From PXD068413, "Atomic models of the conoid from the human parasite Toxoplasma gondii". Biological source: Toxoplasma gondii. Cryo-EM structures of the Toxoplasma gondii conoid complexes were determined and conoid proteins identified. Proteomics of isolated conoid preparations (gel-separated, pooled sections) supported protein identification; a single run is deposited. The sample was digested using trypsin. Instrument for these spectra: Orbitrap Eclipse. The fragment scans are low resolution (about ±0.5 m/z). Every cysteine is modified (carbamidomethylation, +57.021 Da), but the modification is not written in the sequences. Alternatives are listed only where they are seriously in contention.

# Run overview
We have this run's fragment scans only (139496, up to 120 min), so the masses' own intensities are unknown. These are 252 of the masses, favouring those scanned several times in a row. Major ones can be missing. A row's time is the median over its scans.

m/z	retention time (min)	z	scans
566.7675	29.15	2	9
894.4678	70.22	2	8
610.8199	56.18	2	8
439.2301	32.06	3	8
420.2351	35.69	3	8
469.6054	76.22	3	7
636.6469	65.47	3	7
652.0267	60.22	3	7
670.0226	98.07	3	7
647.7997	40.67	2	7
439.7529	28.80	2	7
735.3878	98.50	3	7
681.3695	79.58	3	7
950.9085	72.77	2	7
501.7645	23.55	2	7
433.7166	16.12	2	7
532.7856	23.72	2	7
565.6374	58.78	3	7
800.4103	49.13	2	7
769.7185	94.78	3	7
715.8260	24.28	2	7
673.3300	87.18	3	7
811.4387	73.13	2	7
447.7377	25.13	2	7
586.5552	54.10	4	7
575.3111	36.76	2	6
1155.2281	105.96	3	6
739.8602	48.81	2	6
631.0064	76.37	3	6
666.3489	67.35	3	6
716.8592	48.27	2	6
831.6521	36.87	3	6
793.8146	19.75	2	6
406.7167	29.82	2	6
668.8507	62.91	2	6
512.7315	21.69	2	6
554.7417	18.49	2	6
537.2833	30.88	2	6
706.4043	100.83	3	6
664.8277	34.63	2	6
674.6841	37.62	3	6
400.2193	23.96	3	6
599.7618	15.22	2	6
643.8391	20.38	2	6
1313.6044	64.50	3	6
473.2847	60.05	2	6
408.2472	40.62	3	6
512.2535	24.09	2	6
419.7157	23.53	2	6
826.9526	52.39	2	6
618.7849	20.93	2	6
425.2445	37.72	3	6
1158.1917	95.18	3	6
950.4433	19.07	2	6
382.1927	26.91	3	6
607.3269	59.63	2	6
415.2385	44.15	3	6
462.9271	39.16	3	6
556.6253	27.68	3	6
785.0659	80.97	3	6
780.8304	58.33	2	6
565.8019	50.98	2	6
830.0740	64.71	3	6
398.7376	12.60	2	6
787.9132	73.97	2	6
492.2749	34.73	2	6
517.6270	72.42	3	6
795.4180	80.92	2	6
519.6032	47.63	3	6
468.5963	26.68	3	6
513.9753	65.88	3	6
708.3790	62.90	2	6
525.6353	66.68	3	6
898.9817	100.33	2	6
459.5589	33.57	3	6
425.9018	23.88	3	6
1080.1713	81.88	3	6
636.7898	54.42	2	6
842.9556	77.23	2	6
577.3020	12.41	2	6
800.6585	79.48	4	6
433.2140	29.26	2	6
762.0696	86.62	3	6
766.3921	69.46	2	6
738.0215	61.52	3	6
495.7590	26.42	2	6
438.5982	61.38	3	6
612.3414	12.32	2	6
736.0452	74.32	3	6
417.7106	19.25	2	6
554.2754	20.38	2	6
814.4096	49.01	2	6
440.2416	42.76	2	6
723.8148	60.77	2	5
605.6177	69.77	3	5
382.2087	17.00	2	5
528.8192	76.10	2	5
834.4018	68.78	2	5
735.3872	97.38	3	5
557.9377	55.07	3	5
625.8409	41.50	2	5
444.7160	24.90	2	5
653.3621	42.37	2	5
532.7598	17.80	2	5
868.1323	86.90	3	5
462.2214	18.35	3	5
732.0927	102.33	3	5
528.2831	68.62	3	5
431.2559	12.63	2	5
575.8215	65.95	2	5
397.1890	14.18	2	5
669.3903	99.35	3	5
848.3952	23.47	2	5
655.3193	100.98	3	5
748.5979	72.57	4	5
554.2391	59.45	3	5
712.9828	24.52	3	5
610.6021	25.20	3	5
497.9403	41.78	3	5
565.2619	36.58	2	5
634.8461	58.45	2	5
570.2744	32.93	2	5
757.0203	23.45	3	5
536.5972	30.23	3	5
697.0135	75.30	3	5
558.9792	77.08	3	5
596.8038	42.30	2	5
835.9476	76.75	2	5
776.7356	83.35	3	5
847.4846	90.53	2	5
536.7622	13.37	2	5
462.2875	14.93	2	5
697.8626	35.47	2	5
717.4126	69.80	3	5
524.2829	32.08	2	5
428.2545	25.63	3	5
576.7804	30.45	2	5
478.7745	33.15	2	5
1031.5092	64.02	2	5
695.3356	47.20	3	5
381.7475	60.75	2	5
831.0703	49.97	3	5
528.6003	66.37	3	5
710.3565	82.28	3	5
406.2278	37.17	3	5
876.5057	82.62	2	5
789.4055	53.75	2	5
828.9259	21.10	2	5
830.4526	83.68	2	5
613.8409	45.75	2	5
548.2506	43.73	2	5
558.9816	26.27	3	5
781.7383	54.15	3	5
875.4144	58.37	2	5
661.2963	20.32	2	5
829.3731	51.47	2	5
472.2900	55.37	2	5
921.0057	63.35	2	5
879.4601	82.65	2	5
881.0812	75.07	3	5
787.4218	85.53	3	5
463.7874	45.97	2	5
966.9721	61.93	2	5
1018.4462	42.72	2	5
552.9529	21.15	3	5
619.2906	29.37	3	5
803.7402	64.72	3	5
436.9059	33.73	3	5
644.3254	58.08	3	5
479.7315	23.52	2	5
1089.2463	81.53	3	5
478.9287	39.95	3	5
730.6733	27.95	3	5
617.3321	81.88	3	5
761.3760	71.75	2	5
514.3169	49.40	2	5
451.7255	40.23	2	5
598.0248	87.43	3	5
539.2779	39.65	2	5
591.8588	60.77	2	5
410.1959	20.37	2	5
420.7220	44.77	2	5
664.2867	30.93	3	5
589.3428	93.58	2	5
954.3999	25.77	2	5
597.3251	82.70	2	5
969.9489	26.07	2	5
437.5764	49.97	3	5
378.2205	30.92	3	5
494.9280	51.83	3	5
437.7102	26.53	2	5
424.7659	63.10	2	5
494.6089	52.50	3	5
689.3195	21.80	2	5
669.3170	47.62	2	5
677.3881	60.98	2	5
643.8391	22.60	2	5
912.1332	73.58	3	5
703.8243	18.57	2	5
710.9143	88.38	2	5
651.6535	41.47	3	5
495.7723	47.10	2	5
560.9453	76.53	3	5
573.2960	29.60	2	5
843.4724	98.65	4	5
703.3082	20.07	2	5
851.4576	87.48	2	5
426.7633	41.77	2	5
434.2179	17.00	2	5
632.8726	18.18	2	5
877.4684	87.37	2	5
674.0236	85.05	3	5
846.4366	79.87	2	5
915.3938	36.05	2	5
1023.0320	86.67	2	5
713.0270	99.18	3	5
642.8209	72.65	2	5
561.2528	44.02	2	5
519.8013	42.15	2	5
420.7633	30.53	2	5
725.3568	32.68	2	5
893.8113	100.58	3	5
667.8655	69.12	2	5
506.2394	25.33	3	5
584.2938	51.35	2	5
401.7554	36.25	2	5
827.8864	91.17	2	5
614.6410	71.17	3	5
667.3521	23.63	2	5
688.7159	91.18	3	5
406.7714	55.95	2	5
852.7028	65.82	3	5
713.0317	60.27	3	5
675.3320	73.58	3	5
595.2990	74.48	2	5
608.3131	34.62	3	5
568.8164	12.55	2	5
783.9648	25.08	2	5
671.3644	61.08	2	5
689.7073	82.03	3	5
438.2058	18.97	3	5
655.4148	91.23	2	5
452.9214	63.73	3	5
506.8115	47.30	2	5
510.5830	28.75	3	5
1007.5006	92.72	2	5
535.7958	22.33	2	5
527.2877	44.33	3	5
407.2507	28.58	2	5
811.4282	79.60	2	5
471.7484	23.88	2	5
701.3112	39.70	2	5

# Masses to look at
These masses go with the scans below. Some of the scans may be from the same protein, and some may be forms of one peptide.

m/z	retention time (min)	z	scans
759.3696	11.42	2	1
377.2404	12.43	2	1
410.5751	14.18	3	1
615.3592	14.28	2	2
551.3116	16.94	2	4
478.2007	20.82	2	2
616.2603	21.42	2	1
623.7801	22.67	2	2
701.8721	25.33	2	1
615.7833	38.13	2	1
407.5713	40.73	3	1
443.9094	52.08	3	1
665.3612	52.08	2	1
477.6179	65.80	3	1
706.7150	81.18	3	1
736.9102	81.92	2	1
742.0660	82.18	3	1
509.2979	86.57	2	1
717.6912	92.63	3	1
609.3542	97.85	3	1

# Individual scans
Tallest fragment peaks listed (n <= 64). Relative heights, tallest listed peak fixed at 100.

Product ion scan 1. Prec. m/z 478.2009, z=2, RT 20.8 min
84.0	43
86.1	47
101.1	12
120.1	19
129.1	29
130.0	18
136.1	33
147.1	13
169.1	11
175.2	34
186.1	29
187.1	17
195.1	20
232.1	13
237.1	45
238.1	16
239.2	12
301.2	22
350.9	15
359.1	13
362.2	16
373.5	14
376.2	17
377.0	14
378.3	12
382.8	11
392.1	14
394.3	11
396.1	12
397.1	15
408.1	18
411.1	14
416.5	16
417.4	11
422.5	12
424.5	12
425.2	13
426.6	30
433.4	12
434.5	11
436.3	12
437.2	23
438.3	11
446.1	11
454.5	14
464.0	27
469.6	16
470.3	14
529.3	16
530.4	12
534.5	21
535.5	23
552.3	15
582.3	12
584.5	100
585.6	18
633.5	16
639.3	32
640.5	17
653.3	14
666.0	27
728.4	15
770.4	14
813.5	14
Rank 1: ANMSDFDR
Posterior probability: 98%
Source protein: Ribosomal protein RPL14 (RPL14, A0A125YYV8)
Fragment annotation:
imm F: 120.1
b(2)-NH3: 169.1
y(1): 175.2
b(2): 186.1
y(3): 437.2
y(4): 552.3
y(5): 639.3
y(5) isotope: 640.5
y(6): 770.4

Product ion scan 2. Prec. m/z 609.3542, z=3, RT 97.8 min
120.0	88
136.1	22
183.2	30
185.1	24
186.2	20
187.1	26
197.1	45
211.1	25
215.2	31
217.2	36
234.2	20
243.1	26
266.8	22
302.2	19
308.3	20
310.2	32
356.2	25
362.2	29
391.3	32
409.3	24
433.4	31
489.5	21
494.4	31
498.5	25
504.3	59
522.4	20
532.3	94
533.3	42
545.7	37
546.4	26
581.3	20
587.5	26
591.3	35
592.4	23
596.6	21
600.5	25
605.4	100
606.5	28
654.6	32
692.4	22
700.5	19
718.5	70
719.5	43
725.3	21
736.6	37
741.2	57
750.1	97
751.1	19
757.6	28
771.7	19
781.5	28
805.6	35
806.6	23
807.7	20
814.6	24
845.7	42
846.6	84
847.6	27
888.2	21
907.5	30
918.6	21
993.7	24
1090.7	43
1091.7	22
Rank 1: ITLPPLTPFGALTAAGASK
Posterior probability: 99%
Source protein: RNA helicase (UPF2 interacting domain) protein (TGME49_291820, S8F0E9)
Fragment annotation:
imm F: 120.0
a(2): 187.1
b(2): 215.2
y(2)-NH3 or y(5)++: 217.2
y(2): 234.2
y(4): 362.2
y(5): 433.4
y(6): 504.3
b(5): 522.4
y(13)-H2O++ or y(7)-H2O: 587.5
y(13)++: 596.6
y(7): 605.4
y(7) isotope: 606.5
y(15)-H2O++: 692.4
y(8)-H2O: 700.5
y(8): 718.5
b(7): 736.6
y(16)++: 750.1
y(10): 846.6
y(10) isotope: 847.6
y(11): 993.7
y(12): 1090.7
y(12) isotope: 1091.7

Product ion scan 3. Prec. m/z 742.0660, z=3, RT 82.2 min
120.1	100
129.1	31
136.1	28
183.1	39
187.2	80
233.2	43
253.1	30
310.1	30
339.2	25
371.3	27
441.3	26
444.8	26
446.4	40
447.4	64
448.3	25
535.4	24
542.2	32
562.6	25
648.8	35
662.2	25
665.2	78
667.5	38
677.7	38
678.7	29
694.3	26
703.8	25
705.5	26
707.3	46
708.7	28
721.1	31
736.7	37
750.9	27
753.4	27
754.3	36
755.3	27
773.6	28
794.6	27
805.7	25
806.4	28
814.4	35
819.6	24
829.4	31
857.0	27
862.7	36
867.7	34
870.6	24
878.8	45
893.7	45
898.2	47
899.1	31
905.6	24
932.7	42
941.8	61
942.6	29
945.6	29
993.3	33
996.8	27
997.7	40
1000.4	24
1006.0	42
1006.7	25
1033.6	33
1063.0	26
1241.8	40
Rank 1: TIQSALANAIHAYGAQTLQPR
Posterior probability: 75%
Source protein: Large ribosomal subunit protein uL22c (RPL22, S8ERD4), if the peptide is right
Fragment annotation:
imm Y: 136.1
a(2): 187.2
y(12)++ or b(13)++: 677.7
y(20)+++: 708.7
y(15)++ or b(16)++: 805.7
y(16)++: 862.7
y(8) or b(9): 870.6
y(17)++: 898.2
y(18)++: 941.8
y(19)++: 1006.0
y(9): 1033.6
y(11): 1241.8

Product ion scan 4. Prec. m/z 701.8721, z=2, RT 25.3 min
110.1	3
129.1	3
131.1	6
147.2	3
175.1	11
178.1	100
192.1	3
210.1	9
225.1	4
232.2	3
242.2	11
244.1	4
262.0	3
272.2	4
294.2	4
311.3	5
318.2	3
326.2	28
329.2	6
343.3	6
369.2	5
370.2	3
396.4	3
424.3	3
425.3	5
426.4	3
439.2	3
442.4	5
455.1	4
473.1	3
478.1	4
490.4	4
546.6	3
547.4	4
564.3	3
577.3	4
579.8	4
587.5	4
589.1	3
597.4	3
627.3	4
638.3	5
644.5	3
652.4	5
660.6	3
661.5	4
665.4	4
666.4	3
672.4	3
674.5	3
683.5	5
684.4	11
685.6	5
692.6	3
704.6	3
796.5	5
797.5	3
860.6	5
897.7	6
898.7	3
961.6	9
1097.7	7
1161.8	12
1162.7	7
Rank 1: IQSITAQNGPVM(+15.99)K
Posterior probability: 99%
Source protein: Large ribosomal subunit protein uL22c (RPL22, S8ERD4)
Fragment annotation:
y(1)-H2O: 129.1
y(1): 147.2
b(2)-NH3: 225.1
b(2): 242.2
y(2): 294.2
b(3)-H2O: 311.3
b(3): 329.2
b(4)-H2O: 424.3
b(4)-NH3: 425.3
b(4): 442.4
y(4): 490.4
y(5): 547.4
b(6)-NH3: 597.4
y(6): 661.5
y(8): 860.6
y(9): 961.6
y(11): 1161.8
y(11) isotope: 1162.7

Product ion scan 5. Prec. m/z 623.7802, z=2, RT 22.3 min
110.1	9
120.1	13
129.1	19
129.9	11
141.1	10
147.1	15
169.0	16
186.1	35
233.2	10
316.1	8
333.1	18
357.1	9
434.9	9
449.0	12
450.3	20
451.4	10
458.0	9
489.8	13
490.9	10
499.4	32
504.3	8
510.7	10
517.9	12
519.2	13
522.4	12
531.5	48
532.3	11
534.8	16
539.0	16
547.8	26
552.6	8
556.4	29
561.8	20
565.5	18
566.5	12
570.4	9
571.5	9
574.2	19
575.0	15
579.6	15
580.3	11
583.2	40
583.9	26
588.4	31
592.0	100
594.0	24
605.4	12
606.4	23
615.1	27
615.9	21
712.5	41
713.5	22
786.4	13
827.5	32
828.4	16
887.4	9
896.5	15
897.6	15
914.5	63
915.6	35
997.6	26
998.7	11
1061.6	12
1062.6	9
Rank 1: ANM(+15.99)SDFDRFK
Posterior probability: 99%
Source protein: Ribosomal protein RPL14 (RPL14, A0A125YYV8)
Fragment annotation:
imm F: 120.1
y(1)-H2O: 129.1
y(1): 147.1
b(2)-NH3: 169.0
b(2): 186.1
b(3)-NH3: 316.1
b(3): 333.1
y(3): 450.3
y(7)++: 458.0
y(8)++: 531.5
y(4): 565.5
y(9)++: 588.4
prec-H2O++: 615.1
y(5): 712.5
y(5) isotope: 713.5
y(6): 827.5
y(6) isotope: 828.4
y(7)-H2O: 896.5
y(7): 914.5
y(7) isotope: 915.6
y(8): 1061.6
y(8) isotope: 1062.6

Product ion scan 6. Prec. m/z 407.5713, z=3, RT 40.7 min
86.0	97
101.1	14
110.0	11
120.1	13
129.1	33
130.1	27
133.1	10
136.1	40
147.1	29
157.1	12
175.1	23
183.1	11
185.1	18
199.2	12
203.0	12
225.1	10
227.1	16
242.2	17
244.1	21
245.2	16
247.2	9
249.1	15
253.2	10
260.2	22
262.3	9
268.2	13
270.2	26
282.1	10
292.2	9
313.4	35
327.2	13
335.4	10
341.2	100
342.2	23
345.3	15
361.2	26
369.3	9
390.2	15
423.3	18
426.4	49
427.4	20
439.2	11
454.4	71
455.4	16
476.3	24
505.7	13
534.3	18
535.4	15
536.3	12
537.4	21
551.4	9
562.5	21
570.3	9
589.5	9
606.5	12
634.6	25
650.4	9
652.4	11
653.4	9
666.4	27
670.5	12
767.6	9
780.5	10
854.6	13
Rank 1: RIALTDQYLK
Posterior probability: 99%
Source protein: Ribosomal protein RPL14 (RPL14, A0A125YYV8)
Fragment annotation:
imm L/I: 86.0
a(1) or y(1)-H2O: 129.1
imm Y: 136.1
y(1): 147.1
a(2) or y(2)-H2O: 242.2
b(2)-NH3: 253.2
y(2): 260.2
b(2): 270.2
a(3): 313.4
b(3): 341.2
y(3): 423.3
a(4): 426.4
b(4): 454.4
b(4) isotope: 455.4
y(8)++: 476.3
y(4)-NH3: 534.3
y(4): 551.4
b(6)-H2O: 652.4
y(5): 666.4
b(6): 670.5
b(7)-H2O: 780.5

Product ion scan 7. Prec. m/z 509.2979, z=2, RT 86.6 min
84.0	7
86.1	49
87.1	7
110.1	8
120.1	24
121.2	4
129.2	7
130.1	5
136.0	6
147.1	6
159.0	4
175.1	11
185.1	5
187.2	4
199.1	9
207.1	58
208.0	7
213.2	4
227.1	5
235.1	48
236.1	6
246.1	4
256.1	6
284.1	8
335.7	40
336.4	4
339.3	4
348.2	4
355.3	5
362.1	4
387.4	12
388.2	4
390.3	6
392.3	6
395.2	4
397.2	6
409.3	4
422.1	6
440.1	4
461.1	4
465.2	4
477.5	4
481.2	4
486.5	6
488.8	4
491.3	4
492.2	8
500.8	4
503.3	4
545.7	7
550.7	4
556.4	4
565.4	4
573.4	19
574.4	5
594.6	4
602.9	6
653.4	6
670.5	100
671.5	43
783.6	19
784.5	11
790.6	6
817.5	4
Rank 1: SFLPWLVR
Posterior probability: 75%
Source protein: RNA helicase (UPF2 interacting domain) protein (TGME49_291820, S8F0E9), if the peptide is right
Fragment annotation:
imm L/I: 86.1
imm F: 120.1
imm W: 159.0
y(1): 175.1
a(2): 207.1
b(2): 235.1
y(5)++: 335.7
b(3): 348.2
y(3): 387.4
y(6)++: 392.3
y(4)-NH3: 556.4
y(4): 573.4
y(4) isotope: 574.4
y(5)-NH3: 653.4
y(5): 670.5
y(5) isotope: 671.5
y(6): 783.6
y(6) isotope: 784.5

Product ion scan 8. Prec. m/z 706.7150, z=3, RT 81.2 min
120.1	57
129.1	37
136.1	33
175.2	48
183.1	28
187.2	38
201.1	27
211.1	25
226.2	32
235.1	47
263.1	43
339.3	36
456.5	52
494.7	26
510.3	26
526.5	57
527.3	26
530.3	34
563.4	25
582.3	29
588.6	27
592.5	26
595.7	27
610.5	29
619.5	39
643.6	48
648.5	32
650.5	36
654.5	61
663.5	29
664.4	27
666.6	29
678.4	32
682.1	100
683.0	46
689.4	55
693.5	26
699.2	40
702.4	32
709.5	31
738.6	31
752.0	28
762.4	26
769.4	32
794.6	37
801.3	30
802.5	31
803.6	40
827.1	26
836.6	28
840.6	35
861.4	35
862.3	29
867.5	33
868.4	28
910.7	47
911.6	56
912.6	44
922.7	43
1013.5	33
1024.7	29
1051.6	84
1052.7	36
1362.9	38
Rank 1: ISNAQELPQILAADAHALSR
Posterior probability: 99%
Source protein: Glycogen synthase, putative (TGME49_222800, S8FE85)
Fragment annotation:
y(1): 175.2
b(2)-H2O: 183.1
b(2): 201.1
y(9)++: 456.5
b(11)-H2O++: 595.7
b(6): 643.6
y(6): 654.5
b(13)-H2O++: 666.6
y(13)++: 682.1
y(14)++: 738.6
y(7): 769.4
b(8)-NH3: 836.6
y(8): 840.6
y(9): 911.6
y(10): 1024.7
y(13): 1362.9

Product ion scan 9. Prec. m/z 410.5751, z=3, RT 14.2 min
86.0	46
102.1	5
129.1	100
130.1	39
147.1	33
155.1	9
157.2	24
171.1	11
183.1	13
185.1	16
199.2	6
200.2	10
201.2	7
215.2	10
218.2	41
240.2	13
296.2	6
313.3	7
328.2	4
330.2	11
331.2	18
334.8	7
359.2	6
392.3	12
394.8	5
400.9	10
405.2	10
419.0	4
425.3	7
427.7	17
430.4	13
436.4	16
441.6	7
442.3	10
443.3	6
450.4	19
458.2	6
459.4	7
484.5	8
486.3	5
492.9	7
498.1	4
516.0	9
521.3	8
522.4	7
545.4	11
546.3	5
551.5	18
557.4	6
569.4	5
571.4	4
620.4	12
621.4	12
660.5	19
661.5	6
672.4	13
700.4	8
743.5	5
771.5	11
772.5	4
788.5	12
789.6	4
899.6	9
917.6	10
Rank 1: KALEKDDVIAK
Posterior probability: 99%
Source protein: Ribosomal protein RPL14 (RPL14, A0A125YYV8)
Fragment annotation:
imm L/I: 86.0
y(1)-H2O: 129.1
y(1): 147.1
b(3)++: 157.2
b(2)-NH3: 183.1
b(2): 200.2
y(2): 218.2
b(3)-NH3: 296.2
y(3): 331.2
y(7)++: 394.8
b(7)++: 400.9
b(4)-NH3: 425.3
y(4): 430.4
b(4): 442.3
b(8)++ or y(8)-H2O++: 450.4
y(8)++: 459.4
y(9)++: 516.0
y(5): 545.4
y(5) isotope: 546.3
y(10)++: 551.5
y(6): 660.5
y(6) isotope: 661.5
y(7)-NH3: 771.5
y(7)-NH3 isotope: 772.5
y(7): 788.5
y(7) isotope: 789.6
b(8): 899.6
y(8): 917.6

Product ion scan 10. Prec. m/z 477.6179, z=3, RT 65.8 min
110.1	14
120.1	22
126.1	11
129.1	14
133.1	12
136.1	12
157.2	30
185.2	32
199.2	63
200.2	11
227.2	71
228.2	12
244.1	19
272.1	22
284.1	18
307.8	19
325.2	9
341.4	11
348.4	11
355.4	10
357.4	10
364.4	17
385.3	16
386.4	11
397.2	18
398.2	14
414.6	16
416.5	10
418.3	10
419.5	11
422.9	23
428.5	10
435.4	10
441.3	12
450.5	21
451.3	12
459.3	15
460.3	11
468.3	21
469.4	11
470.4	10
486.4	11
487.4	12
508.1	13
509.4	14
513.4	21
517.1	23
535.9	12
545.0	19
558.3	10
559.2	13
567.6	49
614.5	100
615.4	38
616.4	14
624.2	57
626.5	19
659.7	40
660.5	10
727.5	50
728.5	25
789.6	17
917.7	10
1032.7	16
Rank 1: IALTDQYLKIPR
Posterior probability: 99%
Source protein: Ribosomal protein RPL14 (RPL14, A0A125YYV8)
Fragment annotation:
imm Y: 136.1
a(2) or y(1)-H2O: 157.2
b(2): 185.2
y(2): 272.1
y(3): 385.3
y(10)+++: 416.5
y(7)++: 459.3
y(4): 513.4
y(8)++: 517.1
y(9)++: 567.6
y(10)++: 624.2
y(5): 626.5
y(11)++: 659.7
y(6): 789.6
y(7): 917.7
y(8): 1032.7

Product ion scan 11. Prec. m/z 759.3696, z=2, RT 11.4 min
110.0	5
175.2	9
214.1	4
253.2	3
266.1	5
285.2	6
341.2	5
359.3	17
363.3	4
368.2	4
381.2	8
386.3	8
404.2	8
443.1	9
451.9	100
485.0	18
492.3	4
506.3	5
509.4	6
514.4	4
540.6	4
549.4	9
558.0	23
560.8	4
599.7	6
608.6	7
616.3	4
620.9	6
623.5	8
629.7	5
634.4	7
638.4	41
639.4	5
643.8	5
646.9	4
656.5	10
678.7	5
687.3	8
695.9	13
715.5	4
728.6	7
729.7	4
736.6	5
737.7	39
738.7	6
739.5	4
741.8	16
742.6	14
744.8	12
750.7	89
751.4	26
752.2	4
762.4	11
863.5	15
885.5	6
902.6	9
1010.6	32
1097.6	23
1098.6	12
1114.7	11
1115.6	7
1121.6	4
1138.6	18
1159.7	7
Rank 1: GSSATPDQTGTRPSR
Posterior probability: 99%
Source protein: EF hand domain-containing protein (TGME49_280480, A0A125YVX1)
Fragment annotation:
y(1): 175.2
b(3)-H2O: 214.1
b(4)-H2O: 285.2
y(3)-H2O: 341.2
y(3): 359.3
b(5)-H2O: 386.3
b(5): 404.2
y(8)-H2O++: 443.1
y(8)++: 451.9
y(9)++: 509.4
y(10)++: 558.0
y(11)++: 608.6
y(6)-NH3: 656.5
prec-H2O++: 750.7
y(8) or b(10): 902.6
y(10)-NH3: 1097.6
y(10)-NH3 isotope: 1098.6
y(10): 1114.7
y(10) isotope: 1115.6
b(12): 1159.7

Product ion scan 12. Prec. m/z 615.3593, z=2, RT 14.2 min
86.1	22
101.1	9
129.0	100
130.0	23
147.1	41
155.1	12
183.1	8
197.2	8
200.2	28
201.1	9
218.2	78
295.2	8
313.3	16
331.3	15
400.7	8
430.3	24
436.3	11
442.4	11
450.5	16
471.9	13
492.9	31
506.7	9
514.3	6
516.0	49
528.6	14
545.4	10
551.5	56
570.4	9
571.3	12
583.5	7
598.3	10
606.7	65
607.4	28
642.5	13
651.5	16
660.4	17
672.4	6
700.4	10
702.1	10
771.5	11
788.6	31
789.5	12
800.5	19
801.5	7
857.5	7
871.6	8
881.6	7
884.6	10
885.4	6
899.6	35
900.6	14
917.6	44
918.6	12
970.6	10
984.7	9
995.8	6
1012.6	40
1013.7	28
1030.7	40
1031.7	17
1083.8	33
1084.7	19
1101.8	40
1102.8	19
Same neutral mass as scan 9, at another charge and at about the same time. Recurring here: that scan's y(3), y(4), y(5), y(6), y(7), y(8), y(9)++ and y(10)++.
Rank 1: KALEKDDVIAK
Posterior probability: 99%
Source protein: Ribosomal protein RPL14 (RPL14, A0A125YYV8)
Fragment annotation:
imm L/I: 86.1
y(1): 147.1
b(2)-NH3: 183.1
b(2): 200.2
y(2): 218.2
b(3)-H2O: 295.2
b(3): 313.3
y(3): 331.3
b(7)++: 400.7
y(4): 430.3
b(4): 442.4
b(8)++ or y(8)-H2O++: 450.5
y(9)++: 516.0
y(5): 545.4
y(10)++: 551.5
b(5): 570.4
prec-H2O++: 606.7
y(6)-H2O: 642.5
y(6): 660.4
y(7): 788.6
y(7) isotope: 789.5
b(7): 800.5
b(7) isotope: 801.5
a(8): 871.6
b(8)-H2O: 881.6
b(8): 899.6
y(8): 917.6
y(8) isotope: 918.6
a(9): 984.7
b(9)-NH3: 995.8
b(9): 1012.6
b(9) isotope: 1013.7
y(9): 1030.7
y(9) isotope: 1031.7
b(10): 1083.8
b(10) isotope: 1084.7
y(10): 1101.8
y(10) isotope: 1102.8

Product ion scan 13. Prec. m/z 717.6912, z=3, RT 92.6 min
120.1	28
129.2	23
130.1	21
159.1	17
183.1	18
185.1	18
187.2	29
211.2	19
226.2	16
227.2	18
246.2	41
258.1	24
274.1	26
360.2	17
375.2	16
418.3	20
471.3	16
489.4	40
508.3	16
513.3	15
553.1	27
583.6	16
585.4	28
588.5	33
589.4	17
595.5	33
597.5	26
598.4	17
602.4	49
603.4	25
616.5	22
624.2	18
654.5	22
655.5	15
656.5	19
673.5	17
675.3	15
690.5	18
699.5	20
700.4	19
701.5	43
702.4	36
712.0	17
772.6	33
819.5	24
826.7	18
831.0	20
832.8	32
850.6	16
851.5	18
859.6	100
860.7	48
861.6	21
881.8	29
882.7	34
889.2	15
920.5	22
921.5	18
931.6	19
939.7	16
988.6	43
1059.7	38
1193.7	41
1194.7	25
Rank 1: unidentified

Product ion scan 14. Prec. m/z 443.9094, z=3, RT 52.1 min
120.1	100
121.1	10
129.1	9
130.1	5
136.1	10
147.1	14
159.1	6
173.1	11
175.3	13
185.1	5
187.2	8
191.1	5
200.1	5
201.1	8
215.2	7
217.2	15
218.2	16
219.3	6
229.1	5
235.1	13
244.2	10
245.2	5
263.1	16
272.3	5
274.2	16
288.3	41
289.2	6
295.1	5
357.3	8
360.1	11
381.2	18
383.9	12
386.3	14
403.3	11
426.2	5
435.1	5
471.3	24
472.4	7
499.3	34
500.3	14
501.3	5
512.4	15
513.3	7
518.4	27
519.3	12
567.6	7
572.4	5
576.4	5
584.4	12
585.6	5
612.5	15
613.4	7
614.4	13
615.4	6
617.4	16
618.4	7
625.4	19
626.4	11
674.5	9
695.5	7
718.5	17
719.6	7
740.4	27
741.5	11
Rank 1: RGDGLLTVDDLR
Posterior probability: 99%
Source protein: EF hand domain-containing protein (TGME49_280480, A0A125YVX1)
Fragment annotation:
a(1): 129.1
y(1): 175.3
y(2): 288.3
b(7)++: 357.3
b(4): 386.3
y(3): 403.3
a(5): 471.3
b(5): 499.3
y(4): 518.4
y(4) isotope: 519.3
b(6): 612.5
b(6) isotope: 613.4
y(5): 617.4
y(5) isotope: 618.4
b(7)-H2O: 695.5
y(6): 718.5
y(6) isotope: 719.6

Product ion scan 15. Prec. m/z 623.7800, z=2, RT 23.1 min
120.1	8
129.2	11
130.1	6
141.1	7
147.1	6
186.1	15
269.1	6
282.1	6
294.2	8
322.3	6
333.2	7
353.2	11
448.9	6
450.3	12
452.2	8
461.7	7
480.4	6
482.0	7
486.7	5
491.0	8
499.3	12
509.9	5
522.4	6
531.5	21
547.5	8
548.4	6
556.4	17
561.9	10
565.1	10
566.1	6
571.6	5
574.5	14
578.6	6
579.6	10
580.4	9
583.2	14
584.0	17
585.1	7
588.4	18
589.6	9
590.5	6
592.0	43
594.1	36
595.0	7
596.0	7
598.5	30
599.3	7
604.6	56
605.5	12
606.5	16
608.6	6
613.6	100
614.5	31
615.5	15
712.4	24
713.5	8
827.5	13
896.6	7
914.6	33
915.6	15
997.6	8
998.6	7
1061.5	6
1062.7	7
Same precursor as scan 5. Shared peaks include scan 5's y(1), y(3), y(5), y(6), y(7), y(8), y(8)++ and y(9)++.
Rank 1: ANM(+15.99)SDFDRFK
Posterior probability: 99%
Source protein: Ribosomal protein RPL14 (RPL14, A0A125YYV8)
Fragment annotation:
imm F: 120.1
y(1)-H2O: 129.2
y(1): 147.1
b(2): 186.1
y(2): 294.2
b(3): 333.2
y(3): 450.3
y(8)++: 531.5
y(9)++: 588.4
y(5): 712.4
y(5) isotope: 713.5
y(6): 827.5
y(7)-H2O: 896.6
y(7): 914.6
y(7) isotope: 915.6
y(8): 1061.5

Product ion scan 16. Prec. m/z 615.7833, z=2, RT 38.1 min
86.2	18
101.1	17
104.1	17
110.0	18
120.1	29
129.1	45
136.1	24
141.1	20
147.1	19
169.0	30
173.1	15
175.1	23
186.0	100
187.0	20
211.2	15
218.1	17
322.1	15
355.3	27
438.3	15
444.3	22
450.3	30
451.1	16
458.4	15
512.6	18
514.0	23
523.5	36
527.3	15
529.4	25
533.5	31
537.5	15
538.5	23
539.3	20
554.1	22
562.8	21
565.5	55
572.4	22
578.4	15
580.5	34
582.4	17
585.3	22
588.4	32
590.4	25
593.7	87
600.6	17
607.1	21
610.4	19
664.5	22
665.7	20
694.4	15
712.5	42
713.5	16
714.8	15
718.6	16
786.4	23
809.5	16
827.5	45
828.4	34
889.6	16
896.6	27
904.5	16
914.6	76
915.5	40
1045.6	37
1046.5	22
Compared with scan 15, the neutral mass is about 15.99 Da lighter. The peaks in common include that scan's b(2), y(1), y(3), y(5), y(6) and y(7). Moved by the same mass, divided by the ion's charge: that scan's y(8) to 1045.6, y(8)++ to 523.5, y(9)++ to 580.5.
Rank 1: ANMSDFDRFK
Posterior probability: 99%
Source protein: Ribosomal protein RPL14 (RPL14, A0A125YYV8)
Fragment annotation:
imm M: 104.1
imm F: 120.1
y(1)-H2O: 129.1
y(1): 147.1
b(2): 186.0
y(3): 450.3
y(8)++: 523.5
y(4): 565.5
y(9)++: 580.5
prec-H2O++: 607.1
y(5): 712.5
y(5) isotope: 713.5
y(6)-H2O: 809.5
y(6): 827.5
y(7)-H2O: 896.6
y(7): 914.6
y(7) isotope: 915.5
y(8): 1045.6
y(8) isotope: 1046.5

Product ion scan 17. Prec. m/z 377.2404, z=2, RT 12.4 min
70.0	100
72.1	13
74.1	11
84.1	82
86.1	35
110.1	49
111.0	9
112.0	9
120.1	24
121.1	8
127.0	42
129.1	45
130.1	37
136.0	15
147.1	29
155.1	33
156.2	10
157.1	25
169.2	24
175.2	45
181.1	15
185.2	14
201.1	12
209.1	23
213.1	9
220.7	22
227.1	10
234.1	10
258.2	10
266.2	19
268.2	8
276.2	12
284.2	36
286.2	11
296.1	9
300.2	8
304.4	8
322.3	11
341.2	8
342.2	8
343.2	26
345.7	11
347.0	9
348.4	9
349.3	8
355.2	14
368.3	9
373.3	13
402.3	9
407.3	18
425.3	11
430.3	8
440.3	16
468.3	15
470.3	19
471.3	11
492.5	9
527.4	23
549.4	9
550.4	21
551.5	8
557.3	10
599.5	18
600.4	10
Rank 1: no reliable match

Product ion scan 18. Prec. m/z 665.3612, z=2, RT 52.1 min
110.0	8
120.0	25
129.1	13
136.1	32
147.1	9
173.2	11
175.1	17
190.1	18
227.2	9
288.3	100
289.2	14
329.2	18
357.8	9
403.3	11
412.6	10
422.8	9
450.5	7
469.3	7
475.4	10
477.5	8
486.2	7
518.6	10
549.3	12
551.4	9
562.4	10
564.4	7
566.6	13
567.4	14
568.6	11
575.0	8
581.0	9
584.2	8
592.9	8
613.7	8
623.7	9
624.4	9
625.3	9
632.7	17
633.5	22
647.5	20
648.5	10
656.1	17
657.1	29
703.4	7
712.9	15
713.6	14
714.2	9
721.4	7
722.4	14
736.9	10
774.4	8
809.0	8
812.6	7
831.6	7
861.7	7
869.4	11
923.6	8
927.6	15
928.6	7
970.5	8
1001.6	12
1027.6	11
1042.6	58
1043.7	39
Same neutral mass as scan 14, at another charge and at about the same time. Recurring here: that scan's y(1), y(2) and y(3).
Rank 1: RGDGLLTVDDLR
Posterior probability: 99%
Source protein: EF hand domain-containing protein (TGME49_280480, A0A125YVX1)
Fragment annotation:
a(1): 129.1
y(1): 175.1
y(2): 288.3
b(3): 329.2
y(3): 403.3
b(7): 713.6
b(8): 812.6
y(7): 831.6
b(9): 927.6
b(9) isotope: 928.6
y(9): 1001.6
b(10): 1042.6
b(10) isotope: 1043.7

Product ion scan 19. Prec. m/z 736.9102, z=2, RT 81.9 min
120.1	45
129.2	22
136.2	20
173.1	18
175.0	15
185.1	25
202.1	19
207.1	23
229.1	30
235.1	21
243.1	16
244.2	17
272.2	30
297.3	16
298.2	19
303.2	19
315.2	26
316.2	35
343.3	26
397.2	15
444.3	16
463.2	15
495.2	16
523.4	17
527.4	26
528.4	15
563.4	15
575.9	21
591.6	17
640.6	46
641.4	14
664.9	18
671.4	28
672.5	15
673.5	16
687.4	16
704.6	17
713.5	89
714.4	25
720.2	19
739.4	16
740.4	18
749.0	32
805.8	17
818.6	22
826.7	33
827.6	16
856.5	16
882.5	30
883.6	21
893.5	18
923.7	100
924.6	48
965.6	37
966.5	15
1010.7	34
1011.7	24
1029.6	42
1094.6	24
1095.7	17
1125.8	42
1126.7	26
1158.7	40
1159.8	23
Rank 1: FSLDSPSVIALAPR
Posterior probability: 99%
Source protein: Mannosyltransferase (TGME49_321660, S8FBL6)
Fragment annotation:
b(2): 235.1
y(2): 272.2
y(3): 343.3
b(4): 463.2
y(5): 527.4
y(11)++: 563.4
y(6): 640.6
y(6) isotope: 641.4
y(8): 826.7
y(8) isotope: 827.6
y(9): 923.7
y(9) isotope: 924.6
y(10): 1010.7
y(10) isotope: 1011.7
y(11): 1125.8
y(11) isotope: 1126.7

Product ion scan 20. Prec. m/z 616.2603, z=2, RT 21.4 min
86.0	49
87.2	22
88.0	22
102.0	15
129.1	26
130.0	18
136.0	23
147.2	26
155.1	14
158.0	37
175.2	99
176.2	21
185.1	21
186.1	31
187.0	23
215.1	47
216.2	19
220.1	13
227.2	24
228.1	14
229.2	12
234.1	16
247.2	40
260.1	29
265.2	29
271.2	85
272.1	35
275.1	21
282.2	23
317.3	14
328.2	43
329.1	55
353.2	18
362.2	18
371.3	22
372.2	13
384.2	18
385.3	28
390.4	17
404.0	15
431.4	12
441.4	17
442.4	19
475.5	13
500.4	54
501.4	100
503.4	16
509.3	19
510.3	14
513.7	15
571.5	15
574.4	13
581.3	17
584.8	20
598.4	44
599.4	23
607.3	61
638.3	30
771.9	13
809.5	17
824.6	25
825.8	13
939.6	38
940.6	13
Rank 1: EYDGEEFQSK
Posterior probability: 99%
Source protein: EF hand domain-containing protein (TGME49_280480, A0A125YVX1)
Fragment annotation:
a(1): 102.0
y(1)-H2O: 129.1
imm Y: 136.0
y(1): 147.2
y(2): 234.1
a(2): 265.2
b(2)-H2O: 275.1
y(3): 362.2
y(6)++: 384.2
y(4): 509.3
prec-H2O++: 607.3
y(5): 638.3
y(7): 824.6
y(8): 939.6
y(8) isotope: 940.6

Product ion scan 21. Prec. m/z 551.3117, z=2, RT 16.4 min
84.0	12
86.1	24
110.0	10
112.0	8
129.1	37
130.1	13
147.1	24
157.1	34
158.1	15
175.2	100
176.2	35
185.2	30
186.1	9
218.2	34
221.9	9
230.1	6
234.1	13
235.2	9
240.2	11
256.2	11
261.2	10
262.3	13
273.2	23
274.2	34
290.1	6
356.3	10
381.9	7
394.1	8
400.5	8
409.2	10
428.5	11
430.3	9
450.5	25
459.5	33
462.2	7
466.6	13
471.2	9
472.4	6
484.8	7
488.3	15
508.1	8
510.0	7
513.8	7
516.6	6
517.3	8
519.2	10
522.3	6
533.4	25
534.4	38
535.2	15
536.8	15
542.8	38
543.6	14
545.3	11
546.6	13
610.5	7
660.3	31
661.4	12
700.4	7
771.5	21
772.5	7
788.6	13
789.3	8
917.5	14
Against scan 9, the neutral mass is about 128.09 Da lighter. Recurring here: that scan's y(1), y(2), y(4), y(5), y(6), y(7), y(8) and y(8)++. Shifted by that mass: scan 9's b(8) to 771.5 (b(7) here).
Rank 1: ALEKDDVIAK
Posterior probability: 99%
Source protein: Ribosomal protein RPL14 (RPL14, A0A125YYV8)
Fragment annotation:
imm L/I: 86.1
y(1)-H2O: 129.1
y(1): 147.1
a(2): 157.1
b(2): 185.2
y(2): 218.2
y(5)++: 273.2
y(4): 430.3
y(8)++: 459.5
prec-H2O++: 542.8
y(5): 545.3
y(6): 660.3
y(6) isotope: 661.4
b(7): 771.5
b(7) isotope: 772.5
y(7): 788.6
y(8): 917.5

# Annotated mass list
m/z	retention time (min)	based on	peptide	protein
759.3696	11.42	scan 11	GSSATPDQTGTRPSR	EF hand domain-containing protein (A0A125YVX1)
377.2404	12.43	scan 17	not assigned	-
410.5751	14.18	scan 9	KALEKDDVIAK	RPL14
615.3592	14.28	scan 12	KALEKDDVIAK	RPL14
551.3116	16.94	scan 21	ALEKDDVIAK	RPL14
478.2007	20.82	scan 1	ANMSDFDR	RPL14
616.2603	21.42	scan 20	EYDGEEFQSK	EF hand domain-containing protein (A0A125YVX1)
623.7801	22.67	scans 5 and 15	ANM(+15.99)SDFDRFK	RPL14
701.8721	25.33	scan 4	IQSITAQNGPVM(+15.99)K	RPL22
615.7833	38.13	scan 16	ANMSDFDRFK	RPL14
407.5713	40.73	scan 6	RIALTDQYLK	RPL14
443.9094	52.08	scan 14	RGDGLLTVDDLR	EF hand domain-containing protein (A0A125YVX1)
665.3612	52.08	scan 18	RGDGLLTVDDLR	EF hand domain-containing protein (A0A125YVX1)
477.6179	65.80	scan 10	IALTDQYLKIPR	RPL14
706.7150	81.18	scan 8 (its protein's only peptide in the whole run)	ISNAQELPQILAADAHALSR	Glycogen synthase, putative (S8FE85) (rests on one peptide)
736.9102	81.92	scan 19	FSLDSPSVIALAPR	Mannosyltransferase (S8FBL6)
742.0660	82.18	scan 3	TIQSALANAIHAYGAQTLQPR (uncertain)	RPL22, if the peptide is right
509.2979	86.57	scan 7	SFLPWLVR (uncertain)	RNA helicase (UPF2 interacting domain) protein (S8F0E9), if the peptide is right
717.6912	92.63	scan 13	not assigned	-
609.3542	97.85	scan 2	ITLPPLTPFGALTAAGASK	RNA helicase (UPF2 interacting domain) protein (S8F0E9)

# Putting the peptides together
- Scans 1, 5, 6, 9, 10, 12, 15, 16 and 21: 6 peptides of Ribosomal protein RPL14 (RPL14, A0A125YYV8). These scans cover residues 79-91, 100-110 and 127-136 of its 157 residues.
- Scans 11, 14, 18 and 20: 3 peptides of EF hand domain-containing protein (TGME49_280480, A0A125YVX1). These scans cover residues 28-42, 218-227 and 246-257 of its 305 residues.